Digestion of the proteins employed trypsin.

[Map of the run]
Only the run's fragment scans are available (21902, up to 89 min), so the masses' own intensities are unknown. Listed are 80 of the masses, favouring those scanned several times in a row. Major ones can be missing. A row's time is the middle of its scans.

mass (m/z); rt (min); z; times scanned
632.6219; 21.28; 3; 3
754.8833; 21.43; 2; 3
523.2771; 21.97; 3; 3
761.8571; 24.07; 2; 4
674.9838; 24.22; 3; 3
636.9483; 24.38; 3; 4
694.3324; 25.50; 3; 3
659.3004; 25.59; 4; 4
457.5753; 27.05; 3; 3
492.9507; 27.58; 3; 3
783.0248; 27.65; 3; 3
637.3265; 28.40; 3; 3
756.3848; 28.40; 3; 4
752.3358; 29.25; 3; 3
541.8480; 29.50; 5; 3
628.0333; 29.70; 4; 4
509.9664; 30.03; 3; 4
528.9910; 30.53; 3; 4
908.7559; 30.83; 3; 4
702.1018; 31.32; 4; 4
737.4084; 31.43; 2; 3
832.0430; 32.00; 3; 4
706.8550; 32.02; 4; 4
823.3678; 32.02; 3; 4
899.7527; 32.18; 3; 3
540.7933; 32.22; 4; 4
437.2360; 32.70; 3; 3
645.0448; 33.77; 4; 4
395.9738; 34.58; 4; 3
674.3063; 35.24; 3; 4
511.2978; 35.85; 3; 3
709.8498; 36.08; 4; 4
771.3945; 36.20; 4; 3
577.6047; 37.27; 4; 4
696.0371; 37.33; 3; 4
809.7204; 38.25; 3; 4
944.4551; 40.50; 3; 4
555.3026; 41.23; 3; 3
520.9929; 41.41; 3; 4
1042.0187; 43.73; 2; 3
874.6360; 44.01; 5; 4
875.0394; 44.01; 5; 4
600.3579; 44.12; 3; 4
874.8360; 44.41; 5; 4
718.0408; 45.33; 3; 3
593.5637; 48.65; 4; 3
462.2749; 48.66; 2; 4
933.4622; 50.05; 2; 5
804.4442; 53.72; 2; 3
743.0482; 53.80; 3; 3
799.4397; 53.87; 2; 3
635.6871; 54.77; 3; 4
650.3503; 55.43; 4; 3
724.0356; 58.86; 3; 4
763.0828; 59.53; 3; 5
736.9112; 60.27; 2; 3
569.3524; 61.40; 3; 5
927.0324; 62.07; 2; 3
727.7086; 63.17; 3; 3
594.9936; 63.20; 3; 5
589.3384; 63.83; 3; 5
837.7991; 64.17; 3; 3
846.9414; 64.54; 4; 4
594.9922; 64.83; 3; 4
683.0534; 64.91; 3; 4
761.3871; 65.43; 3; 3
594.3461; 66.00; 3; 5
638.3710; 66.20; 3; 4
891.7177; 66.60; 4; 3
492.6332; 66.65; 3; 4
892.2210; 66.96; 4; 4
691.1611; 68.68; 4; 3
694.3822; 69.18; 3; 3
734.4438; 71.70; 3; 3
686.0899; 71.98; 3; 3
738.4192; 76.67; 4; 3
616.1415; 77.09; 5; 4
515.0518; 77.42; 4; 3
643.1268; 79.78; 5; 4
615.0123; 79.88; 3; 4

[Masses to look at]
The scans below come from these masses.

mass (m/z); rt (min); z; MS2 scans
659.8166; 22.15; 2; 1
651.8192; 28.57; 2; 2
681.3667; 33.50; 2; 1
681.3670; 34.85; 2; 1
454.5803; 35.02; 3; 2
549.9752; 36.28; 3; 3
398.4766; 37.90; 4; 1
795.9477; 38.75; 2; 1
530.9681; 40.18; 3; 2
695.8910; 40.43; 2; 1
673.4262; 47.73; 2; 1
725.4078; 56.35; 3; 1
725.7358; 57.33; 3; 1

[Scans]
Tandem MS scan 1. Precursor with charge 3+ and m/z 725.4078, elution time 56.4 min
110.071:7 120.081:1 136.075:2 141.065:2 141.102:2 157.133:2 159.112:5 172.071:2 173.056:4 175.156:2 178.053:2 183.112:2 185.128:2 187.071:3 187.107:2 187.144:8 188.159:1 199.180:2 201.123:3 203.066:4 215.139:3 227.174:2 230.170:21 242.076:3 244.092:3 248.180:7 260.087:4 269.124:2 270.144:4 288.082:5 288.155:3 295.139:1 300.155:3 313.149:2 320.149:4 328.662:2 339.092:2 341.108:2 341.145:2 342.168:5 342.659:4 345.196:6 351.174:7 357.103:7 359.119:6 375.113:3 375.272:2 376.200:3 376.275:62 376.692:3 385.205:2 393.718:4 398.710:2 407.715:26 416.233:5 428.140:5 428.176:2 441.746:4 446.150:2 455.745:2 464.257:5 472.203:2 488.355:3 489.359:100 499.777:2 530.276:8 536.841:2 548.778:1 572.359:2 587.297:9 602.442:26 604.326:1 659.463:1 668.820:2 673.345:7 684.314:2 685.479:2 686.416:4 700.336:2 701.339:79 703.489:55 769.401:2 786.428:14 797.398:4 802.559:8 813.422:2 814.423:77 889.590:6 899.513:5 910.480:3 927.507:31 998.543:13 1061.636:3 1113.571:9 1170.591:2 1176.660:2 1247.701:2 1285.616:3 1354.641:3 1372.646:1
Peaks accounted for:
- 376.275: y1 +K(+229.16)
- 489.359: y2 +I
- 602.442: y3 +I
- 703.489: y4 +T
- 802.559: y5 +V
- 889.590: y6 +S
- 1061.636: y8 +GD
- 1176.660: y9 +D
- 1247.701: y10 +A
- 345.196: b1 +(+229.16)-D
- 416.233: b2 +A
- 530.276: b3 +N
- 587.297: b4 +G
- 701.339: b5 +N
- 814.423: b6 +L
- 927.507: b7 +L
- 998.543: b8 +A
- 1113.571: b9 +D
- 1170.591: b10 +G
- 1285.616: b11 +D
- 1372.646: b12 +S
- 685.479: y4-H2O
- 684.314: b5-NH3
- 797.398: b6-NH3
- 910.480: b7-NH3
- 1354.641: b12-H2O
- 673.345: a5
- 786.428: a6
- 899.513: a7
- 157.133: int. LA-CO
- 159.112: int. SV-CO
- 172.071: int. NG
- 173.056: int. DG
- 183.112: int. VT-H2O
- 185.128: int. LA
- 187.071: int. AD
- 187.107: int. SV
- 187.144: int. TI-CO
- 199.180: int. LL-CO
- 201.123: int. VT
- 203.066: int. DS
- 215.139: int. TI
- 227.174: int. LL
- 242.076: int. GDS-H2O
- 244.092: int. ADG
- 260.087: int. GDS
- 270.144: int. SVT-H2O
- 288.082: int. DGD
- 288.155: int. SVT
- 300.155: int. LAD
- 359.119: int. ADGD
- 375.113: int. DGDS
- 230.170: tag ion
Peptide call: (+229.16)-DANGNLLADGDSVTIIK(+229.16)
Probability correct: 99%
Lower-ranked matches: none

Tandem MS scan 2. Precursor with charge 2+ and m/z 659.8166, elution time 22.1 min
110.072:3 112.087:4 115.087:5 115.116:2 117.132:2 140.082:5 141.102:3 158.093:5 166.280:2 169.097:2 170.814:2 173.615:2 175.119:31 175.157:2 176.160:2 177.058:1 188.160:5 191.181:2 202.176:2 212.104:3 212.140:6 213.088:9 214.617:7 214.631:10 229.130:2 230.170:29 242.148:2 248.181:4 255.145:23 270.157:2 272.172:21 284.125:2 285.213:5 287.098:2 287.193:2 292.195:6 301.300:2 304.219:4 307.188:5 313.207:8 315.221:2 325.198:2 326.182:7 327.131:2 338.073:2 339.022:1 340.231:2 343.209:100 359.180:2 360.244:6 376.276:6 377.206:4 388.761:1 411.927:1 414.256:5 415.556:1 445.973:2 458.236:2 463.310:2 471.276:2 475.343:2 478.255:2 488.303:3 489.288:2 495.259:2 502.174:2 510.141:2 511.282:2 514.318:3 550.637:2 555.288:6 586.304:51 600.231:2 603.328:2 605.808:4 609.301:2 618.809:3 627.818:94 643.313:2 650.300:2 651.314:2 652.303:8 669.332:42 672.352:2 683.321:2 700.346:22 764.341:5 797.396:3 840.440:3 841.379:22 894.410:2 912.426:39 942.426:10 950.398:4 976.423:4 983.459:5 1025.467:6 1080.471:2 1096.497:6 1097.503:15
Peaks accounted for:
- 175.119: y1 +R
- 272.172: y2 +P
- 343.209: y3 +A
- 458.236: y4 +D
- 555.288: y5 +P
- 669.332: y6 +N
- 841.379: y8 +GD
- 942.426: y9 +T
- 377.206: b1 +(+229.16)-M(+15.99)
- 478.255: b2 +T
- 650.300: b4 +GD
- 764.341: b5 +N
- 976.423: b7 +PD
- 158.093: y1-NH3
- 255.145: y2-NH3
- 325.198: y3-H2O
- 326.182: y3-NH3
- 652.303: y6-NH3
- 414.256: b2-CH4SO
- 471.276: b3-CH4SO
- 586.304: b4-CH4SO
- 700.346: b5-CH4SO
- 797.396: b6-CH4SO
- 912.426: b7-CH4SO
- 983.459: b8-CH4SO
- 627.818: parent-CH4SO²⁺
- 284.125: int. PDA
- 287.098: int. GDN
- 327.131: int. DNP
- 112.087: immonium R-NH3
- 230.170: tag ion
Peptide call: (+229.16)-M(+15.99)TGDNPDAPR
Probability correct: 99%
Lower-ranked matches: none

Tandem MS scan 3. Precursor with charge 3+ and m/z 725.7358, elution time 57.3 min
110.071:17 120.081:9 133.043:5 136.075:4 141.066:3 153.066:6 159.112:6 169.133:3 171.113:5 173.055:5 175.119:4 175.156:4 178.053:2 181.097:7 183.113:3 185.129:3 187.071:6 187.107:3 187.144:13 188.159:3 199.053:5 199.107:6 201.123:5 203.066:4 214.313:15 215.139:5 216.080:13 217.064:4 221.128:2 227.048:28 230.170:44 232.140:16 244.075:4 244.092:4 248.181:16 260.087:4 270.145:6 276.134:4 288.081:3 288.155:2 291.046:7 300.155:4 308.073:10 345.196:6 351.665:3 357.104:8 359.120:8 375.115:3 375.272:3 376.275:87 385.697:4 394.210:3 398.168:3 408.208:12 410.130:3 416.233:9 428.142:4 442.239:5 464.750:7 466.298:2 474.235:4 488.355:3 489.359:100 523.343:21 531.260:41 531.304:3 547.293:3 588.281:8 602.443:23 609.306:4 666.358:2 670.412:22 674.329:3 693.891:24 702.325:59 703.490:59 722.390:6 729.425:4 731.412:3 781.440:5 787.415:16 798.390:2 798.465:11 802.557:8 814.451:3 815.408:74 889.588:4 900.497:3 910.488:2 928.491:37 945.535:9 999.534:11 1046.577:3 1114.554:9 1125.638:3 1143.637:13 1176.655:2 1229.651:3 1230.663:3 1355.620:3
Relative to scan 1, the neutral mass is about 0.98 Da heavier. The peaks in common include that scan's b2, y1, y2, y3, y4, y5, y6 and y9. Moved by the same mass: scan 1's b3 to 531.260, b4 to 588.281, b5 to 702.325, b6 to 815.408, b7 to 928.491.
Peaks accounted for:
- 376.275: y1 +K(+229.16)
- 489.359: y2 +I
- 602.443: y3 +I
- 703.490: y4 +T
- 802.557: y5 +V
- 889.588: y6 +S
- 1176.655: y9 +DGD
- 345.196: b1 +(+229.16)-D
- 416.233: b2 +A
- 531.260: b3 +N(+0.98)
- 588.281: b4 +G
- 702.325: b5 +N
- 815.408: b6 +L
- 928.491: b7 +L
- 999.534: b8 +A
- 1114.554: b9 +D
- 814.451: y14-NH3²⁺
- 910.488: b7-H2O
- 1355.620: b12-H2O
- 674.329: a5
- 787.415: a6
- 900.497: a7
- 159.112: int. SV-CO
- 173.055: int. N(+0.98)G
- 183.113: int. VT-H2O
- 185.129: int. LA
- 187.071: int. AN(+0.98)
- 187.107: int. SV
- 187.144: int. TI-CO
- 201.123: int. VT
- 203.066: int. DS
- 215.139: int. TI
- 244.092: int. AN(+0.98)G
- 260.087: int. GDS
- 270.145: int. SVT-H2O
- 288.081: int. DGD
- 288.155: int. SVT
- 300.155: int. LAD
- 359.120: int. ADGD
- 375.115: int. DGDS
- 230.170: tag ion
Peptide call: (+229.16)-DAN(+0.98)GNLLADGDSVTIIK(+229.16)
Probability correct: 99%
Lower-ranked matches: none

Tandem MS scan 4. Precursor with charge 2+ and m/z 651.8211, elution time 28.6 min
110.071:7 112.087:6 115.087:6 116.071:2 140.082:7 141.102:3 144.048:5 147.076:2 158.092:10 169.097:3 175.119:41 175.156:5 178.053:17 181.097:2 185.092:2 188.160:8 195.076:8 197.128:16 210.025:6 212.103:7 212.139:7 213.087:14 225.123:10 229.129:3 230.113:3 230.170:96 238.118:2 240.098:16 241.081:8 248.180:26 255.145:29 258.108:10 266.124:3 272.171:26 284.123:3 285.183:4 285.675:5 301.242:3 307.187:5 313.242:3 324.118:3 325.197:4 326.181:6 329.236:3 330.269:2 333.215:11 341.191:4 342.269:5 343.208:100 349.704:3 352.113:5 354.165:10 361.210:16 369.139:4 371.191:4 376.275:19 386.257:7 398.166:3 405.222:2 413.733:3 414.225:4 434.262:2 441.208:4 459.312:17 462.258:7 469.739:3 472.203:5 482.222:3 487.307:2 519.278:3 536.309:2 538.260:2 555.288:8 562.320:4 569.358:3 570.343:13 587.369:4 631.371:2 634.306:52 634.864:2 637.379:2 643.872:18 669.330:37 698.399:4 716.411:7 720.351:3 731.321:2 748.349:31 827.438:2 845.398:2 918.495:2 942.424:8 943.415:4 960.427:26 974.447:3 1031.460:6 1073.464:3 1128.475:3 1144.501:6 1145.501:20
Compared with scan 2, the neutral mass is about 15.99 Da lighter. The peaks in common include that scan's y1, y2, y3, y5, y6 and y9. Shifted by that mass: scan 2's b1 to 361.210, b2 to 462.258, b4 to 634.306, b5 to 748.349, b7 to 960.427.
Peaks accounted for:
- 175.119: y1 +R
- 272.171: y2 +P
- 343.208: y3 +A
- 555.288: y5 +PD
- 669.330: y6 +N
- 942.424: y9 +TGD
- 361.210: b1 +(+229.16)-M
- 462.258: b2 +T
- 519.278: b3 +G
- 634.306: b4 +D
- 748.349: b5 +N
- 845.398: b6 +P
- 960.427: b7 +D
- 1031.460: b8 +A
- 158.092: y1-NH3
- 255.145: y2-NH3
- 325.197: y3-H2O
- 326.181: y3-NH3
- 441.208: y4-NH3
- 538.260: y5-NH3
- 731.321: b5-NH3
- 333.215: a1
- 434.262: a2
- 720.351: a5
- 141.102: int. AP-CO
- 169.097: int. AP
- 185.092: int. PD-CO
- 212.103: int. NP
- 213.087: int. PD
- 284.123: int. PDA
- 398.166: int. NPDA
- 112.087: immonium R-NH3
- 230.170: tag ion
Peptide call: (+229.16)-MTGDNPDAPR
Probability correct: 99%
Lower-ranked matches: none

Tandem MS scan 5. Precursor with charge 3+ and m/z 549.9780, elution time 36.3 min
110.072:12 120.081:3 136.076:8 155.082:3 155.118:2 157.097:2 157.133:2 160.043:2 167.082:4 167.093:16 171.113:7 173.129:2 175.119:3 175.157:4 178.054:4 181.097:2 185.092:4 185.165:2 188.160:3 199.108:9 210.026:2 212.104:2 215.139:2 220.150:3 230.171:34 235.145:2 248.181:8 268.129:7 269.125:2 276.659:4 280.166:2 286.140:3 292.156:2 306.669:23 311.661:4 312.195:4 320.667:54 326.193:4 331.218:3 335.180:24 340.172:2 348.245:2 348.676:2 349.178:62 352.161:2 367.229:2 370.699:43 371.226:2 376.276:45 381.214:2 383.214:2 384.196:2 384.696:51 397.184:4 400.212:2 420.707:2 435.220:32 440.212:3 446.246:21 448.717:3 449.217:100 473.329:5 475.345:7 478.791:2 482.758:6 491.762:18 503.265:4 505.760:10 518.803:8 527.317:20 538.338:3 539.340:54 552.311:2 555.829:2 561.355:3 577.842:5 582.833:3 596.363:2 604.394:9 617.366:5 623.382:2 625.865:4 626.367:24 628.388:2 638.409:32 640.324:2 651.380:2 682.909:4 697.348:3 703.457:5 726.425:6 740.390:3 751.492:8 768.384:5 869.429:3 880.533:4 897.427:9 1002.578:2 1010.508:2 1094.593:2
Peaks accounted for:
- 376.276: y1 +K(+229.16)
- 539.340: y2 +Y
- 638.409: y3 +V
- 751.492: y4 +I
- 880.533: y5 +E
- 331.218: b1 +(+229.16)-T
- 446.246: b2 +D
- 640.324: b3 +H(+57.02)
- 320.667: b3²⁺
- 697.348: b4 +G
- 349.178: b4²⁺
- 768.384: b5 +A
- 384.696: b5²⁺
- 897.427: b6 +E
- 449.217: b6²⁺
- 1010.508: b7 +I
- 505.760: b7²⁺
- 311.661: b3-H2O²⁺
- 340.172: b4-H2O²⁺
- 440.212: b6-H2O²⁺
- 740.390: a5
- 869.429: a6
- 110.072: immonium H
- 136.076: immonium Y
- 230.171: tag ion
Peptide call: (+229.16)-TDH(+57.02)GAEIVYK(+229.16)
Probability correct: 40%
Lower-ranked matches: anything else, 60%

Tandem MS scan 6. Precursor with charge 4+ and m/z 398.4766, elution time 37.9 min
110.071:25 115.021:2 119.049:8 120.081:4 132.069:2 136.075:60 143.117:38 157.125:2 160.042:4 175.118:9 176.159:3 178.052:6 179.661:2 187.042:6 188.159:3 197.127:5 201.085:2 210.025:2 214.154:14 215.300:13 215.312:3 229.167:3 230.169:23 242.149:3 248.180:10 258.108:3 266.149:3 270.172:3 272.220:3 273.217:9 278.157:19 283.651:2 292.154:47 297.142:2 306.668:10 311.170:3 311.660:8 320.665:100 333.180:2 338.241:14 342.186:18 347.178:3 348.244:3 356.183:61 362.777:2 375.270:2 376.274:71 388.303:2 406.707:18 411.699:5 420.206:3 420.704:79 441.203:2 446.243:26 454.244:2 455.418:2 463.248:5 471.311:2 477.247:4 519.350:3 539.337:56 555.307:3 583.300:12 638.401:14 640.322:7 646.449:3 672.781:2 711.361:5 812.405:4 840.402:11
Peaks accounted for:
- 376.274: y1 +K(+229.16)
- 539.337: y2 +Y
- 270.172: y2²⁺
- 638.401: y3 +V
- 446.243: b2 +(+229.16)-TD
- 583.300: b3 +H
- 292.154: b3²⁺
- 640.322: b4 +G
- 320.665: b4²⁺
- 711.361: b5 +A
- 356.183: b5²⁺
- 840.402: b6 +E
- 420.704: b6²⁺
- 477.247: b7²⁺ +I
- 311.660: b4-H2O²⁺
- 347.178: b5-H2O²⁺
- 411.699: b6-H2O²⁺
- 555.307: a3
- 812.405: a6
- 201.085: int. AE
- 258.108: int. GAE
- 110.071: immonium H
- 136.075: immonium Y
- 230.169: tag ion
Peptide call: (+229.16)-TDHGAEIVYK(+229.16)
Probability correct: 99%
Lower-ranked matches: none

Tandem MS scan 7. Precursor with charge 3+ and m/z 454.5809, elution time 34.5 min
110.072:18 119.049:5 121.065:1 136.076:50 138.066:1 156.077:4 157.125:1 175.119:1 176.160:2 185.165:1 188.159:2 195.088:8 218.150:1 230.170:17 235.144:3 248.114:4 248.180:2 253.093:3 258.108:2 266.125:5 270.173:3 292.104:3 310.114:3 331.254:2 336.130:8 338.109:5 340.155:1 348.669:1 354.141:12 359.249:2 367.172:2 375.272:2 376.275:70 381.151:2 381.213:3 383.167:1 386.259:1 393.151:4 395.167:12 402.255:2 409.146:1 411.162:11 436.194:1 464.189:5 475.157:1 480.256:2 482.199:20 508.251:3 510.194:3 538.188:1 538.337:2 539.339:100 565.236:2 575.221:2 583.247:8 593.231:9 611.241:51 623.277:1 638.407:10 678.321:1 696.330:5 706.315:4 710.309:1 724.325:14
Relative to scan 6, this peptide measures about 229.16 Da lighter. The peaks in common include that scan's y1, y2, y2²⁺ and y3. Shifted by that mass: that scan's b3 to 354.141, b4 to 411.162, b5 to 482.199, b6 to 611.241.
Peaks accounted for:
- 376.275: y1 +K(+229.16)
- 539.339: y2 +Y
- 270.173: y2²⁺
- 638.407: y3 +V
- 354.141: b3 +TDH
- 411.162: b4 +G
- 482.199: b5 +A
- 611.241: b6 +E
- 724.325: b7 +I
- 359.249: y1-NH3
- 336.130: b3-H2O
- 393.151: b4-H2O
- 464.189: b5-H2O
- 593.231: b6-H2O
- 706.315: b7-H2O
- 383.167: a4
- 583.247: a6
- 696.330: a7
- 195.088: int. HG
- 253.093: int. DH
- 258.108: int. GAE
- 266.125: int. HGA
- 310.114: int. DHG
- 381.151: int. DHGA
- 395.167: int. HGAE
- 110.072: immonium H
- 136.076: immonium Y
- 230.170: tag ion
Peptide call: TDHGAEIVYK(+229.16)
Probability correct: 99%
Lower-ranked matches: none

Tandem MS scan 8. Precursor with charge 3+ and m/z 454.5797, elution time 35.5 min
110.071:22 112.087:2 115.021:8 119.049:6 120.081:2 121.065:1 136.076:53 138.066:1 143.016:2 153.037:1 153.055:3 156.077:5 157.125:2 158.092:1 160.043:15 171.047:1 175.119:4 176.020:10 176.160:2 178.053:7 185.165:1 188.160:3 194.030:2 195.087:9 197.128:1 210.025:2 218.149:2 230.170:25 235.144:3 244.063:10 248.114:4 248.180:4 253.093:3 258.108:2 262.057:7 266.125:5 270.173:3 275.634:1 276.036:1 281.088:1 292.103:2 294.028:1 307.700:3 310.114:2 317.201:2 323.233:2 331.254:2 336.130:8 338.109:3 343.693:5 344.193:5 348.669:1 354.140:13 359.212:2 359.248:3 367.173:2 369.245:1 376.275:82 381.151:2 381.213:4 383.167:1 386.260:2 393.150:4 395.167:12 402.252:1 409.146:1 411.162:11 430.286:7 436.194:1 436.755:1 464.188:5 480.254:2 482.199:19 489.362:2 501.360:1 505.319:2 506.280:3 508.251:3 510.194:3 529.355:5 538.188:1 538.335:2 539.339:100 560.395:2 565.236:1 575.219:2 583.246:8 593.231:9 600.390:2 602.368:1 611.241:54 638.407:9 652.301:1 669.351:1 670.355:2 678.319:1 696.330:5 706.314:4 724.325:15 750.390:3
The same precursor as scan 7. Shared peaks include that scan's b4, b5, b6, b7, y1, y2, y2²⁺ and y3.
Peaks accounted for:
- 376.275: y1 +K(+229.16)
- 539.339: y2 +Y
- 270.173: y2²⁺
- 638.407: y3 +V
- 354.140: b3 +TDH
- 411.162: b4 +G
- 482.199: b5 +A
- 611.241: b6 +E
- 724.325: b7 +I
- 359.248: y1-NH3
- 336.130: b3-H2O
- 393.150: b4-H2O
- 464.188: b5-H2O
- 593.231: b6-H2O
- 706.314: b7-H2O
- 383.167: a4
- 583.246: a6
- 696.330: a7
- 195.087: int. HG
- 253.093: int. DH
- 258.108: int. GAE
- 266.125: int. HGA
- 310.114: int. DHG
- 381.151: int. DHGA
- 395.167: int. HGAE
- 110.071: immonium H
- 136.076: immonium Y
- 230.170: tag ion
Peptide call: TDHGAEIVYK(+229.16)
Probability correct: 99%
Lower-ranked matches: none

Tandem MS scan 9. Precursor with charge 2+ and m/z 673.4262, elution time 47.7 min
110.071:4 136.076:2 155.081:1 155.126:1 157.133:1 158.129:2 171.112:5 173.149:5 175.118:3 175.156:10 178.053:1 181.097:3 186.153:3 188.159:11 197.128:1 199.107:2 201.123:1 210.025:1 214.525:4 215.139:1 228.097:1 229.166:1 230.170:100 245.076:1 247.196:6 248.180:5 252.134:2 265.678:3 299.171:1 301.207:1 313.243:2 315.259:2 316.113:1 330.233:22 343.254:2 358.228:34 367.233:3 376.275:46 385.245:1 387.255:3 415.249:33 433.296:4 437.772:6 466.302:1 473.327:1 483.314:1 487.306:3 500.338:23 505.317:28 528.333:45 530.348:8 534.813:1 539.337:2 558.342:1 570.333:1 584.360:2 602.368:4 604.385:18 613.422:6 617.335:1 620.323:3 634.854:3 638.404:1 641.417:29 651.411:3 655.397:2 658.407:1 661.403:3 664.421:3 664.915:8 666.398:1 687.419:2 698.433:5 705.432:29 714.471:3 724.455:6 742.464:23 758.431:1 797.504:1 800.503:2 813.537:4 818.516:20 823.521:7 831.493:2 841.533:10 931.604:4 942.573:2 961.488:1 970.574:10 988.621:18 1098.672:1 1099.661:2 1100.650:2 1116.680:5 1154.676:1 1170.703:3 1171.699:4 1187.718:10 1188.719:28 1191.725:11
Peaks accounted for:
- 376.275: y1 +K(+229.16)
- 505.317: y2 +E
- 604.385: y3 +V
- 705.432: y4 +T
- 818.516: y5 +L
- 931.604: y6 +L
- 466.302: y6²⁺
- 988.621: y7 +G
- 358.228: b1 +(+229.16)-Q
- 415.249: b2 +G
- 528.333: b3 +L
- 641.417: b4 +L
- 742.464: b5 +T
- 841.533: b6 +V
- 970.574: b7 +E
- 487.306: y2-H2O
- 687.419: y4-H2O
- 800.503: y5-H2O
- 724.455: b5-H2O
- 823.521: b6-H2O
- 330.233: a1
- 387.255: a2
- 500.338: a3
- 613.422: a4
- 714.471: a5
- 813.537: a6
- 942.573: a7
- 664.421: parent-H2O²⁺
- 664.915: parent-NH3²⁺
- 171.112: int. GL
- 197.128: int. LT-H2O
- 201.123: int. TV
- 215.139: int. LT
- 385.245: int. GLLT
- 230.170: tag ion
Peptide call: (+229.16)-QGLLTVEK(+229.16)
Probability correct: 99%
Lower-ranked matches: none

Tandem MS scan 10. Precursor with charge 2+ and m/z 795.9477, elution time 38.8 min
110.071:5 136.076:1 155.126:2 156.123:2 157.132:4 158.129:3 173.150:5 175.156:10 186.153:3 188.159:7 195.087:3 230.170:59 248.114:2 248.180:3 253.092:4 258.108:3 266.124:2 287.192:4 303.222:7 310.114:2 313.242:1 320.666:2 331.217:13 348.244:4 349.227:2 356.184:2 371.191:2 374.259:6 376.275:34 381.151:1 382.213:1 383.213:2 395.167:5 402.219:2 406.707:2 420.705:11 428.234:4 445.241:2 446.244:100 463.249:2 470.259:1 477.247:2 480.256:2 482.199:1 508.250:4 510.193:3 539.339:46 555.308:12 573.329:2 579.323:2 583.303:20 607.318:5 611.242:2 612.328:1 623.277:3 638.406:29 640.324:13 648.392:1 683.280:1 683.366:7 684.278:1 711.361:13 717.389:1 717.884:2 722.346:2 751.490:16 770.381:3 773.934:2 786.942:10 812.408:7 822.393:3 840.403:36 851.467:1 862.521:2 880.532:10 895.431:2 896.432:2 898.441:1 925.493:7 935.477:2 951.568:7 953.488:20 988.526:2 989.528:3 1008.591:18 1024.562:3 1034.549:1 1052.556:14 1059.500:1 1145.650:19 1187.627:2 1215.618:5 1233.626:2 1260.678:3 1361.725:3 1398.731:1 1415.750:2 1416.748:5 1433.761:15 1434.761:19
The same neutral mass as scan 6, in a different charge state. Recurring here: scan 6's b5, b5²⁺, b6, b6²⁺, b7²⁺, y1, y2 and y3.
Peaks accounted for:
- 376.275: y1 +K(+229.16)
- 539.339: y2 +Y
- 638.406: y3 +V
- 751.490: y4 +I
- 880.532: y5 +E
- 951.568: y6 +A
- 1008.591: y7 +G
- 1145.650: y8 +H
- 573.329: y8²⁺
- 1260.678: y9 +D
- 331.217: b1 +(+229.16)-T
- 446.244: b2 +D
- 583.303: b3 +H
- 640.324: b4 +G
- 711.361: b5 +A
- 356.184: b5²⁺
- 840.403: b6 +E
- 420.705: b6²⁺
- 953.488: b7 +I
- 477.247: b7²⁺
- 1052.556: b8 +V
- 1215.618: b9 +Y
- 862.521: y5-H2O
- 428.234: b2-H2O
- 822.393: b6-H2O
- 935.477: b7-H2O
- 1034.549: b8-H2O
- 303.222: a1
- 555.308: a3
- 612.328: a4
- 683.366: a5
- 812.408: a6
- 925.493: a7
- 1024.562: a8
- 1187.627: a9
- 786.942: parent-H2O²⁺
- 195.087: int. HG
- 253.092: int. DH
- 258.108: int. GAE
- 266.124: int. HGA
- 310.114: int. DHG
- 371.191: int. GAEI
- 381.151: int. DHGA
- 395.167: int. HGAE
- 110.071: immonium H
- 136.076: immonium Y
- 230.170: tag ion
Peptide call: (+229.16)-TDHGAEIVYK(+229.16)
Probability correct: 99%
Lower-ranked matches: none

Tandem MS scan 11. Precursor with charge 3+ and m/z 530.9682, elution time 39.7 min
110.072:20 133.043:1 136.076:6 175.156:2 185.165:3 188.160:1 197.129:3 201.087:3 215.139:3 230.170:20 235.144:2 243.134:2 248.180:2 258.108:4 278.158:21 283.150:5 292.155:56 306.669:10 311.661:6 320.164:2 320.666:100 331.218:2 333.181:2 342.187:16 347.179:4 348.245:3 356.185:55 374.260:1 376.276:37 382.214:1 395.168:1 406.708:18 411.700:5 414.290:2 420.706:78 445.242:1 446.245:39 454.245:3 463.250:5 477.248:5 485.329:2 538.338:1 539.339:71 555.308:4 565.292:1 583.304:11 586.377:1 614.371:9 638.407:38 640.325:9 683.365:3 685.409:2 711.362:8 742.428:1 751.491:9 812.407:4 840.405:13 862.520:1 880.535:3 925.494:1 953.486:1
The same neutral mass as scan 10, in a different charge state. The peaks in common include scan 10's b6²⁺, b7, b7²⁺, y1, y2, y3, y4 and y5.
Peaks accounted for:
- 376.276: y1 +K(+229.16)
- 539.339: y2 +Y
- 638.407: y3 +V
- 751.491: y4 +I
- 880.535: y5 +E
- 331.218: b1 +(+229.16)-T
- 446.245: b2 +D
- 583.304: b3 +H
- 292.155: b3²⁺
- 640.325: b4 +G
- 320.666: b4²⁺
- 711.362: b5 +A
- 356.185: b5²⁺
- 840.405: b6 +E
- 420.706: b6²⁺
- 953.486: b7 +I
- 477.248: b7²⁺
- 862.520: y5-H2O
- 565.292: b3-H2O
- 283.150: b3-H2O²⁺
- 311.661: b4-H2O²⁺
- 347.179: b5-H2O²⁺
- 411.700: b6-H2O²⁺
- 555.308: a3
- 683.365: a5
- 812.407: a6
- 925.494: a7
- 201.087: int. AE
- 215.139: int. EI-CO
- 243.134: int. EI
- 258.108: int. GAE
- 395.168: int. HGAE
- 110.072: immonium H
- 136.076: immonium Y
- 230.170: tag ion
Peptide call: (+229.16)-TDHGAEIVYK(+229.16)
Probability correct: 99%
Lower-ranked matches: none

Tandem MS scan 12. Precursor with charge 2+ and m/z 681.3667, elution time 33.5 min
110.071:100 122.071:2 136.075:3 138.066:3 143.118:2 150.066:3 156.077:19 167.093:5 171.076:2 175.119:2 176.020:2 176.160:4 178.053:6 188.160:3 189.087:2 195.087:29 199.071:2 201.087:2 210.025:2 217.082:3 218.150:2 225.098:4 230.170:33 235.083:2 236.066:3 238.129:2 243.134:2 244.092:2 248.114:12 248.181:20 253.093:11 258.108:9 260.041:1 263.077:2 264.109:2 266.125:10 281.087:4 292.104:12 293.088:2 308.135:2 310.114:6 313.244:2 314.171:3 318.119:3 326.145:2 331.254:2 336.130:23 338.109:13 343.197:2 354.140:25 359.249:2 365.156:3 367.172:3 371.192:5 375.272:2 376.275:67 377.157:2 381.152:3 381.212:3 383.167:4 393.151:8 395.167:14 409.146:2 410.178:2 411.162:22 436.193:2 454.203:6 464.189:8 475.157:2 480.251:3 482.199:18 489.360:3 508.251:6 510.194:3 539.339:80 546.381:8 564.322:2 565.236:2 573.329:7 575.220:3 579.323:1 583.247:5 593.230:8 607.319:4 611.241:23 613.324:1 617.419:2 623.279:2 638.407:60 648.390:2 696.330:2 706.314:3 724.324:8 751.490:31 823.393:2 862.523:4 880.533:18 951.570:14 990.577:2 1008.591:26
Same neutral mass as scan 8, in a different charge state, but 2 min earlier. Shared peaks include scan 8's b3, b4, b5, b6, b7, y1, y2 and y3.
Peaks accounted for:
- 376.275: y1 +K(+229.16)
- 539.339: y2 +Y
- 638.407: y3 +V
- 751.490: y4 +I
- 880.533: y5 +E
- 951.570: y6 +A
- 1008.591: y7 +G
- 573.329: y8²⁺ +H
- 217.082: b2 +TD
- 354.140: b3 +H
- 411.162: b4 +G
- 482.199: b5 +A
- 611.241: b6 +E
- 724.324: b7 +I
- 823.393: b8 +V
- 359.249: y1-NH3
- 862.523: y5-H2O
- 990.577: y7-H2O
- 564.322: y8-H2O²⁺
- 199.071: b2-H2O
- 336.130: b3-H2O
- 393.151: b4-H2O
- 464.189: b5-H2O
- 593.230: b6-H2O
- 706.314: b7-H2O
- 189.087: a2
- 326.145: a3
- 383.167: a4
- 454.203: a5
- 583.247: a6
- 696.330: a7
- 167.093: int. HG-CO
- 195.087: int. HG
- 201.087: int. AE
- 225.098: int. DH-CO
- 243.134: int. EI
- 253.093: int. DH
- 258.108: int. GAE
- 266.125: int. HGA
- 310.114: int. DHG
- 314.171: int. AEI
- 371.192: int. GAEI
- 381.152: int. DHGA
- 395.167: int. HGAE
- 110.071: immonium H
- 136.075: immonium Y
- 230.170: tag ion
Peptide call: TDHGAEIVYK(+229.16)
Probability correct: 99%
Lower-ranked matches: none

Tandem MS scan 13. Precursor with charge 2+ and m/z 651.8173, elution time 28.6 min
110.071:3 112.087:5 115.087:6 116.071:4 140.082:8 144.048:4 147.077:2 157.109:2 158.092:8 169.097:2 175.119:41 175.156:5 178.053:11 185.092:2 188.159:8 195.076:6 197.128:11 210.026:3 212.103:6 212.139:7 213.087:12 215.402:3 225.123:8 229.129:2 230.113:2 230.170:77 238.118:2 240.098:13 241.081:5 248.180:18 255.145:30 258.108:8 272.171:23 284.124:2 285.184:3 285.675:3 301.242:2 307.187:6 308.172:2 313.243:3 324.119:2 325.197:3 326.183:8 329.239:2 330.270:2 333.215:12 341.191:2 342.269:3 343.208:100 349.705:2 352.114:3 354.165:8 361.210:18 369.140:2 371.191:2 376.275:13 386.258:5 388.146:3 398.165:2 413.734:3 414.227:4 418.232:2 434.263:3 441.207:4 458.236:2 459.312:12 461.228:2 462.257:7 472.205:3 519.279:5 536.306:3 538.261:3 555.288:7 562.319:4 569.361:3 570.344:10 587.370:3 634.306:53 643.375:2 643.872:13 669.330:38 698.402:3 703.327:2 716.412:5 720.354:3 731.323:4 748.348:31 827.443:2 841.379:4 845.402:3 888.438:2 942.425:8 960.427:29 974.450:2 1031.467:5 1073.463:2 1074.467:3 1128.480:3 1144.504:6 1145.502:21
Same precursor as scan 4 and at about the same time. Recurring here: that scan's b7, b8, y1, y2, y3, y5, y6 and y9.
Peaks accounted for:
- 175.119: y1 +R
- 272.171: y2 +P
- 343.208: y3 +A
- 458.236: y4 +D
- 555.288: y5 +P
- 669.330: y6 +N
- 841.379: y8 +GD
- 942.425: y9 +T
- 361.210: b1 +(+229.16)-M
- 462.257: b2 +T
- 519.279: b3 +G
- 634.306: b4 +D
- 748.348: b5 +N
- 845.402: b6 +P
- 960.427: b7 +D
- 1031.467: b8 +A
- 157.109: y1-H2O
- 158.092: y1-NH3
- 255.145: y2-NH3
- 325.197: y3-H2O
- 326.183: y3-NH3
- 441.207: y4-NH3
- 538.261: y5-NH3
- 731.323: b5-NH3
- 333.215: a1
- 434.263: a2
- 720.354: a5
- 169.097: int. AP
- 185.092: int. PD-CO
- 212.103: int. NP
- 213.087: int. PD
- 284.124: int. PDA
- 388.146: int. TGDN
- 398.165: int. NPDA
- 112.087: immonium R-NH3
- 230.170: tag ion
Peptide call: (+229.16)-MTGDNPDAPR
Probability correct: 99%
Lower-ranked matches: none

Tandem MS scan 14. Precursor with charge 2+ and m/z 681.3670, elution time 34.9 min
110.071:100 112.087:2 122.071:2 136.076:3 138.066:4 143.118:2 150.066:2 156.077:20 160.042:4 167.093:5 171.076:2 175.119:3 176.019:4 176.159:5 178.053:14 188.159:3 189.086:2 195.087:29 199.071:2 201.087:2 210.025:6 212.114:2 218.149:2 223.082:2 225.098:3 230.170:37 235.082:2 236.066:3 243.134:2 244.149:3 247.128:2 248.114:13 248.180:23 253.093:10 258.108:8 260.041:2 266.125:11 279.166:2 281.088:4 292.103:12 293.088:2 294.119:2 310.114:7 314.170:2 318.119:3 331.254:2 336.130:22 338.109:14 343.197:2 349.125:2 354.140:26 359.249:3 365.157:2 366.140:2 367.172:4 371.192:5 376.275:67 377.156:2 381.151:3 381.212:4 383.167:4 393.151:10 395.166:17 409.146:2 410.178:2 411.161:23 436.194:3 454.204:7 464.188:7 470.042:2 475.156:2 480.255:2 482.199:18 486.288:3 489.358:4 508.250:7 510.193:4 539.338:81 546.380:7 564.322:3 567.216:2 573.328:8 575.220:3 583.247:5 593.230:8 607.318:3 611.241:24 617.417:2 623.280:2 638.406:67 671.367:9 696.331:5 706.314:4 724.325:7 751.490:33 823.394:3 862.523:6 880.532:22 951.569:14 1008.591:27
The same precursor as scan 12. Shared peaks include scan 12's y1, y2, y3, y4, y5, y6, y7 and y8²⁺.
Peaks accounted for:
- 376.275: y1 +K(+229.16)
- 539.338: y2 +Y
- 638.406: y3 +V
- 751.490: y4 +I
- 880.532: y5 +E
- 951.569: y6 +A
- 1008.591: y7 +G
- 573.328: y8²⁺ +H
- 354.140: b3 +TDH
- 411.161: b4 +G
- 482.199: b5 +A
- 611.241: b6 +E
- 724.325: b7 +I
- 823.394: b8 +V
- 359.249: y1-NH3
- 862.523: y5-H2O
- 564.322: y8-H2O²⁺
- 199.071: b2-H2O
- 336.130: b3-H2O
- 393.151: b4-H2O
- 464.188: b5-H2O
- 593.230: b6-H2O
- 706.314: b7-H2O
- 189.086: a2
- 383.167: a4
- 454.204: a5
- 583.247: a6
- 696.331: a7
- 167.093: int. HG-CO
- 195.087: int. HG
- 201.087: int. AE
- 225.098: int. DH-CO
- 243.134: int. EI
- 253.093: int. DH
- 258.108: int. GAE
- 266.125: int. HGA
- 310.114: int. DHG
- 314.170: int. AEI
- 371.192: int. GAEI
- 381.151: int. DHGA
- 395.166: int. HGAE
- 110.071: immonium H
- 136.076: immonium Y
- 230.170: tag ion
Peptide call: TDHGAEIVYK(+229.16)
Probability correct: 99%
Lower-ranked matches: none

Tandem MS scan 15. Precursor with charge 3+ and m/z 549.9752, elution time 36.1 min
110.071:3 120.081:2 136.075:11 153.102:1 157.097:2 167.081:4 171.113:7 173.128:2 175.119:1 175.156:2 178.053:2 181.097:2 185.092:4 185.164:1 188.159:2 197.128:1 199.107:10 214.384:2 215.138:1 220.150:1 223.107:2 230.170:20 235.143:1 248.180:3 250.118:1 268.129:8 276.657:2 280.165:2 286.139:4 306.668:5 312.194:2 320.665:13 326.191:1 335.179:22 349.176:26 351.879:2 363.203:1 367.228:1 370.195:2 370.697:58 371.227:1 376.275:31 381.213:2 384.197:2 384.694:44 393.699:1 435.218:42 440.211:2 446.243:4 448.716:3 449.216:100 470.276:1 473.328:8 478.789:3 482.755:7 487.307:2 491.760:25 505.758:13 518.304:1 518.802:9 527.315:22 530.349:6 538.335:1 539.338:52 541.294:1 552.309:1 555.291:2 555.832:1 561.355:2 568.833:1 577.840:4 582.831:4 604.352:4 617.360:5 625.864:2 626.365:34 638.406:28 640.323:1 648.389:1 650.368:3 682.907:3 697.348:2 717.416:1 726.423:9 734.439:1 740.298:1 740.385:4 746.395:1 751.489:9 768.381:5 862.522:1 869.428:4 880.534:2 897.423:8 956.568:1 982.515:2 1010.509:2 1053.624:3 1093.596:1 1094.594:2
Compared with scan 11, this peptide measures about 57.02 Da heavier. The peaks in common include scan 11's b2, y1, y2, y3, y4 and y5. Shifted by that mass, divided by the ion's charge: that scan's b3 to 640.323, b3²⁺ to 320.665, b4 to 697.348, b4²⁺ to 349.176, b5 to 768.381.
Peaks accounted for:
- 376.275: y1 +K(+229.16)
- 539.338: y2 +Y
- 638.406: y3 +V
- 751.489: y4 +I
- 880.534: y5 +E
- 446.243: b2 +(+229.16)-TD
- 640.323: b3 +H(+57.02)
- 320.665: b3²⁺
- 697.348: b4 +G
- 349.176: b4²⁺
- 768.381: b5 +A
- 384.694: b5²⁺
- 897.423: b6 +E
- 449.216: b6²⁺
- 1010.509: b7 +I
- 505.758: b7²⁺
- 555.291: b8²⁺ +V
- 862.522: y5-H2O
- 440.211: b6-H2O²⁺
- 740.385: a5
- 869.428: a6
- 982.515: a7
- 110.071: immonium H
- 136.075: immonium Y
- 230.170: tag ion
Peptide call: (+229.16)-TDH(+57.02)GAEIVYK(+229.16)
Probability correct: 75%
Lower-ranked matches: anything else, 25%

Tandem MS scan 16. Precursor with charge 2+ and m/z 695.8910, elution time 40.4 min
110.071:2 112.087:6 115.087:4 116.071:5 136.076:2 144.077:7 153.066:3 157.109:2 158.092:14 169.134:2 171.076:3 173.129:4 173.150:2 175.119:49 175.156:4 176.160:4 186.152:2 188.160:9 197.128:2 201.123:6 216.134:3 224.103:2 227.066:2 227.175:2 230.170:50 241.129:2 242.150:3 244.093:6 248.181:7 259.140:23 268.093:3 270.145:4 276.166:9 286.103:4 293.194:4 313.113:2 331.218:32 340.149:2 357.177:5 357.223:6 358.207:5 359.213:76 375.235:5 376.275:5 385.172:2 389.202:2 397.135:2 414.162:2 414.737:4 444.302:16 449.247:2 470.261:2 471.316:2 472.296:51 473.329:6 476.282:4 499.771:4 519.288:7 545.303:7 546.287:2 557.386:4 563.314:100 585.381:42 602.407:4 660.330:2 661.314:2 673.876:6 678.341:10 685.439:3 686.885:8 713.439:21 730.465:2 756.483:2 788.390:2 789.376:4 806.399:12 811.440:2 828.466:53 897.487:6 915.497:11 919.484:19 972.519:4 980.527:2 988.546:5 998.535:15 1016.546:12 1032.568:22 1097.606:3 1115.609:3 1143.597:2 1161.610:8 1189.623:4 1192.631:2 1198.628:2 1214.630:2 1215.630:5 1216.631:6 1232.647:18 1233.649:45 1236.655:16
Peaks accounted for:
- 175.119: y1 +R
- 276.166: y2 +T
- 375.235: y3 +V
- 476.282: y4 +T
- 563.314: y5 +S
- 678.341: y6 +D
- 806.399: y7 +Q
- 919.484: y8 +L
- 1032.568: y9 +I
- 359.213: b1 +(+229.16)-E
- 472.296: b2 +I
- 585.381: b3 +L
- 713.439: b4 +Q
- 828.466: b5 +D
- 915.497: b6 +S
- 1016.546: b7 +T
- 1115.609: b8 +V
- 157.109: y1-H2O
- 158.092: y1-NH3
- 259.140: y2-NH3
- 357.223: y3-H2O
- 358.207: y3-NH3
- 545.303: y5-H2O
- 546.287: y5-NH3
- 660.330: y6-H2O
- 661.314: y6-NH3
- 788.390: y7-H2O
- 789.376: y7-NH3
- 811.440: b5-NH3
- 897.487: b6-H2O
- 998.535: b7-H2O
- 1097.606: b8-H2O
- 331.218: a1
- 444.302: a2
- 557.386: a3
- 685.439: a4
- 988.546: a7
- 686.885: parent-H2O²⁺
- 173.129: int. TV-CO
- 201.123: int. TV
- 227.175: int. IL
- 242.150: int. LQ
- 244.093: int. QD
- 357.177: int. LQD
- 389.202: int. STVT
- 470.261: int. ILQD
- 112.087: immonium R-NH3
- 230.170: tag ion
Peptide call: (+229.16)-EILQDSTVTR
Probability correct: 99%
Lower-ranked matches: none

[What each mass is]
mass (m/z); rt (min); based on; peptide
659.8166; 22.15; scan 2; (+229.16)-M(+15.99)TGDNPDAPR
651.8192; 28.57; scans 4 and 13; (+229.16)-MTGDNPDAPR
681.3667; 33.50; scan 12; TDHGAEIVYK(+229.16)
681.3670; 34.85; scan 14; TDHGAEIVYK(+229.16)
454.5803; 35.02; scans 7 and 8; TDHGAEIVYK(+229.16)
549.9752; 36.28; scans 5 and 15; (+229.16)-TDH(+57.02)GAEIVYK(+229.16) (uncertain)
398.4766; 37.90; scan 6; (+229.16)-TDHGAEIVYK(+229.16)
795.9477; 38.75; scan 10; (+229.16)-TDHGAEIVYK(+229.16)
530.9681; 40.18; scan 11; (+229.16)-TDHGAEIVYK(+229.16)
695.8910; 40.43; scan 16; (+229.16)-EILQDSTVTR
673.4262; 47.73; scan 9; (+229.16)-QGLLTVEK(+229.16)
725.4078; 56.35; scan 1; (+229.16)-DANGNLLADGDSVTIIK(+229.16)
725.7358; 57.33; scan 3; (+229.16)-DAN(+0.98)GNLLADGDSVTIIK(+229.16)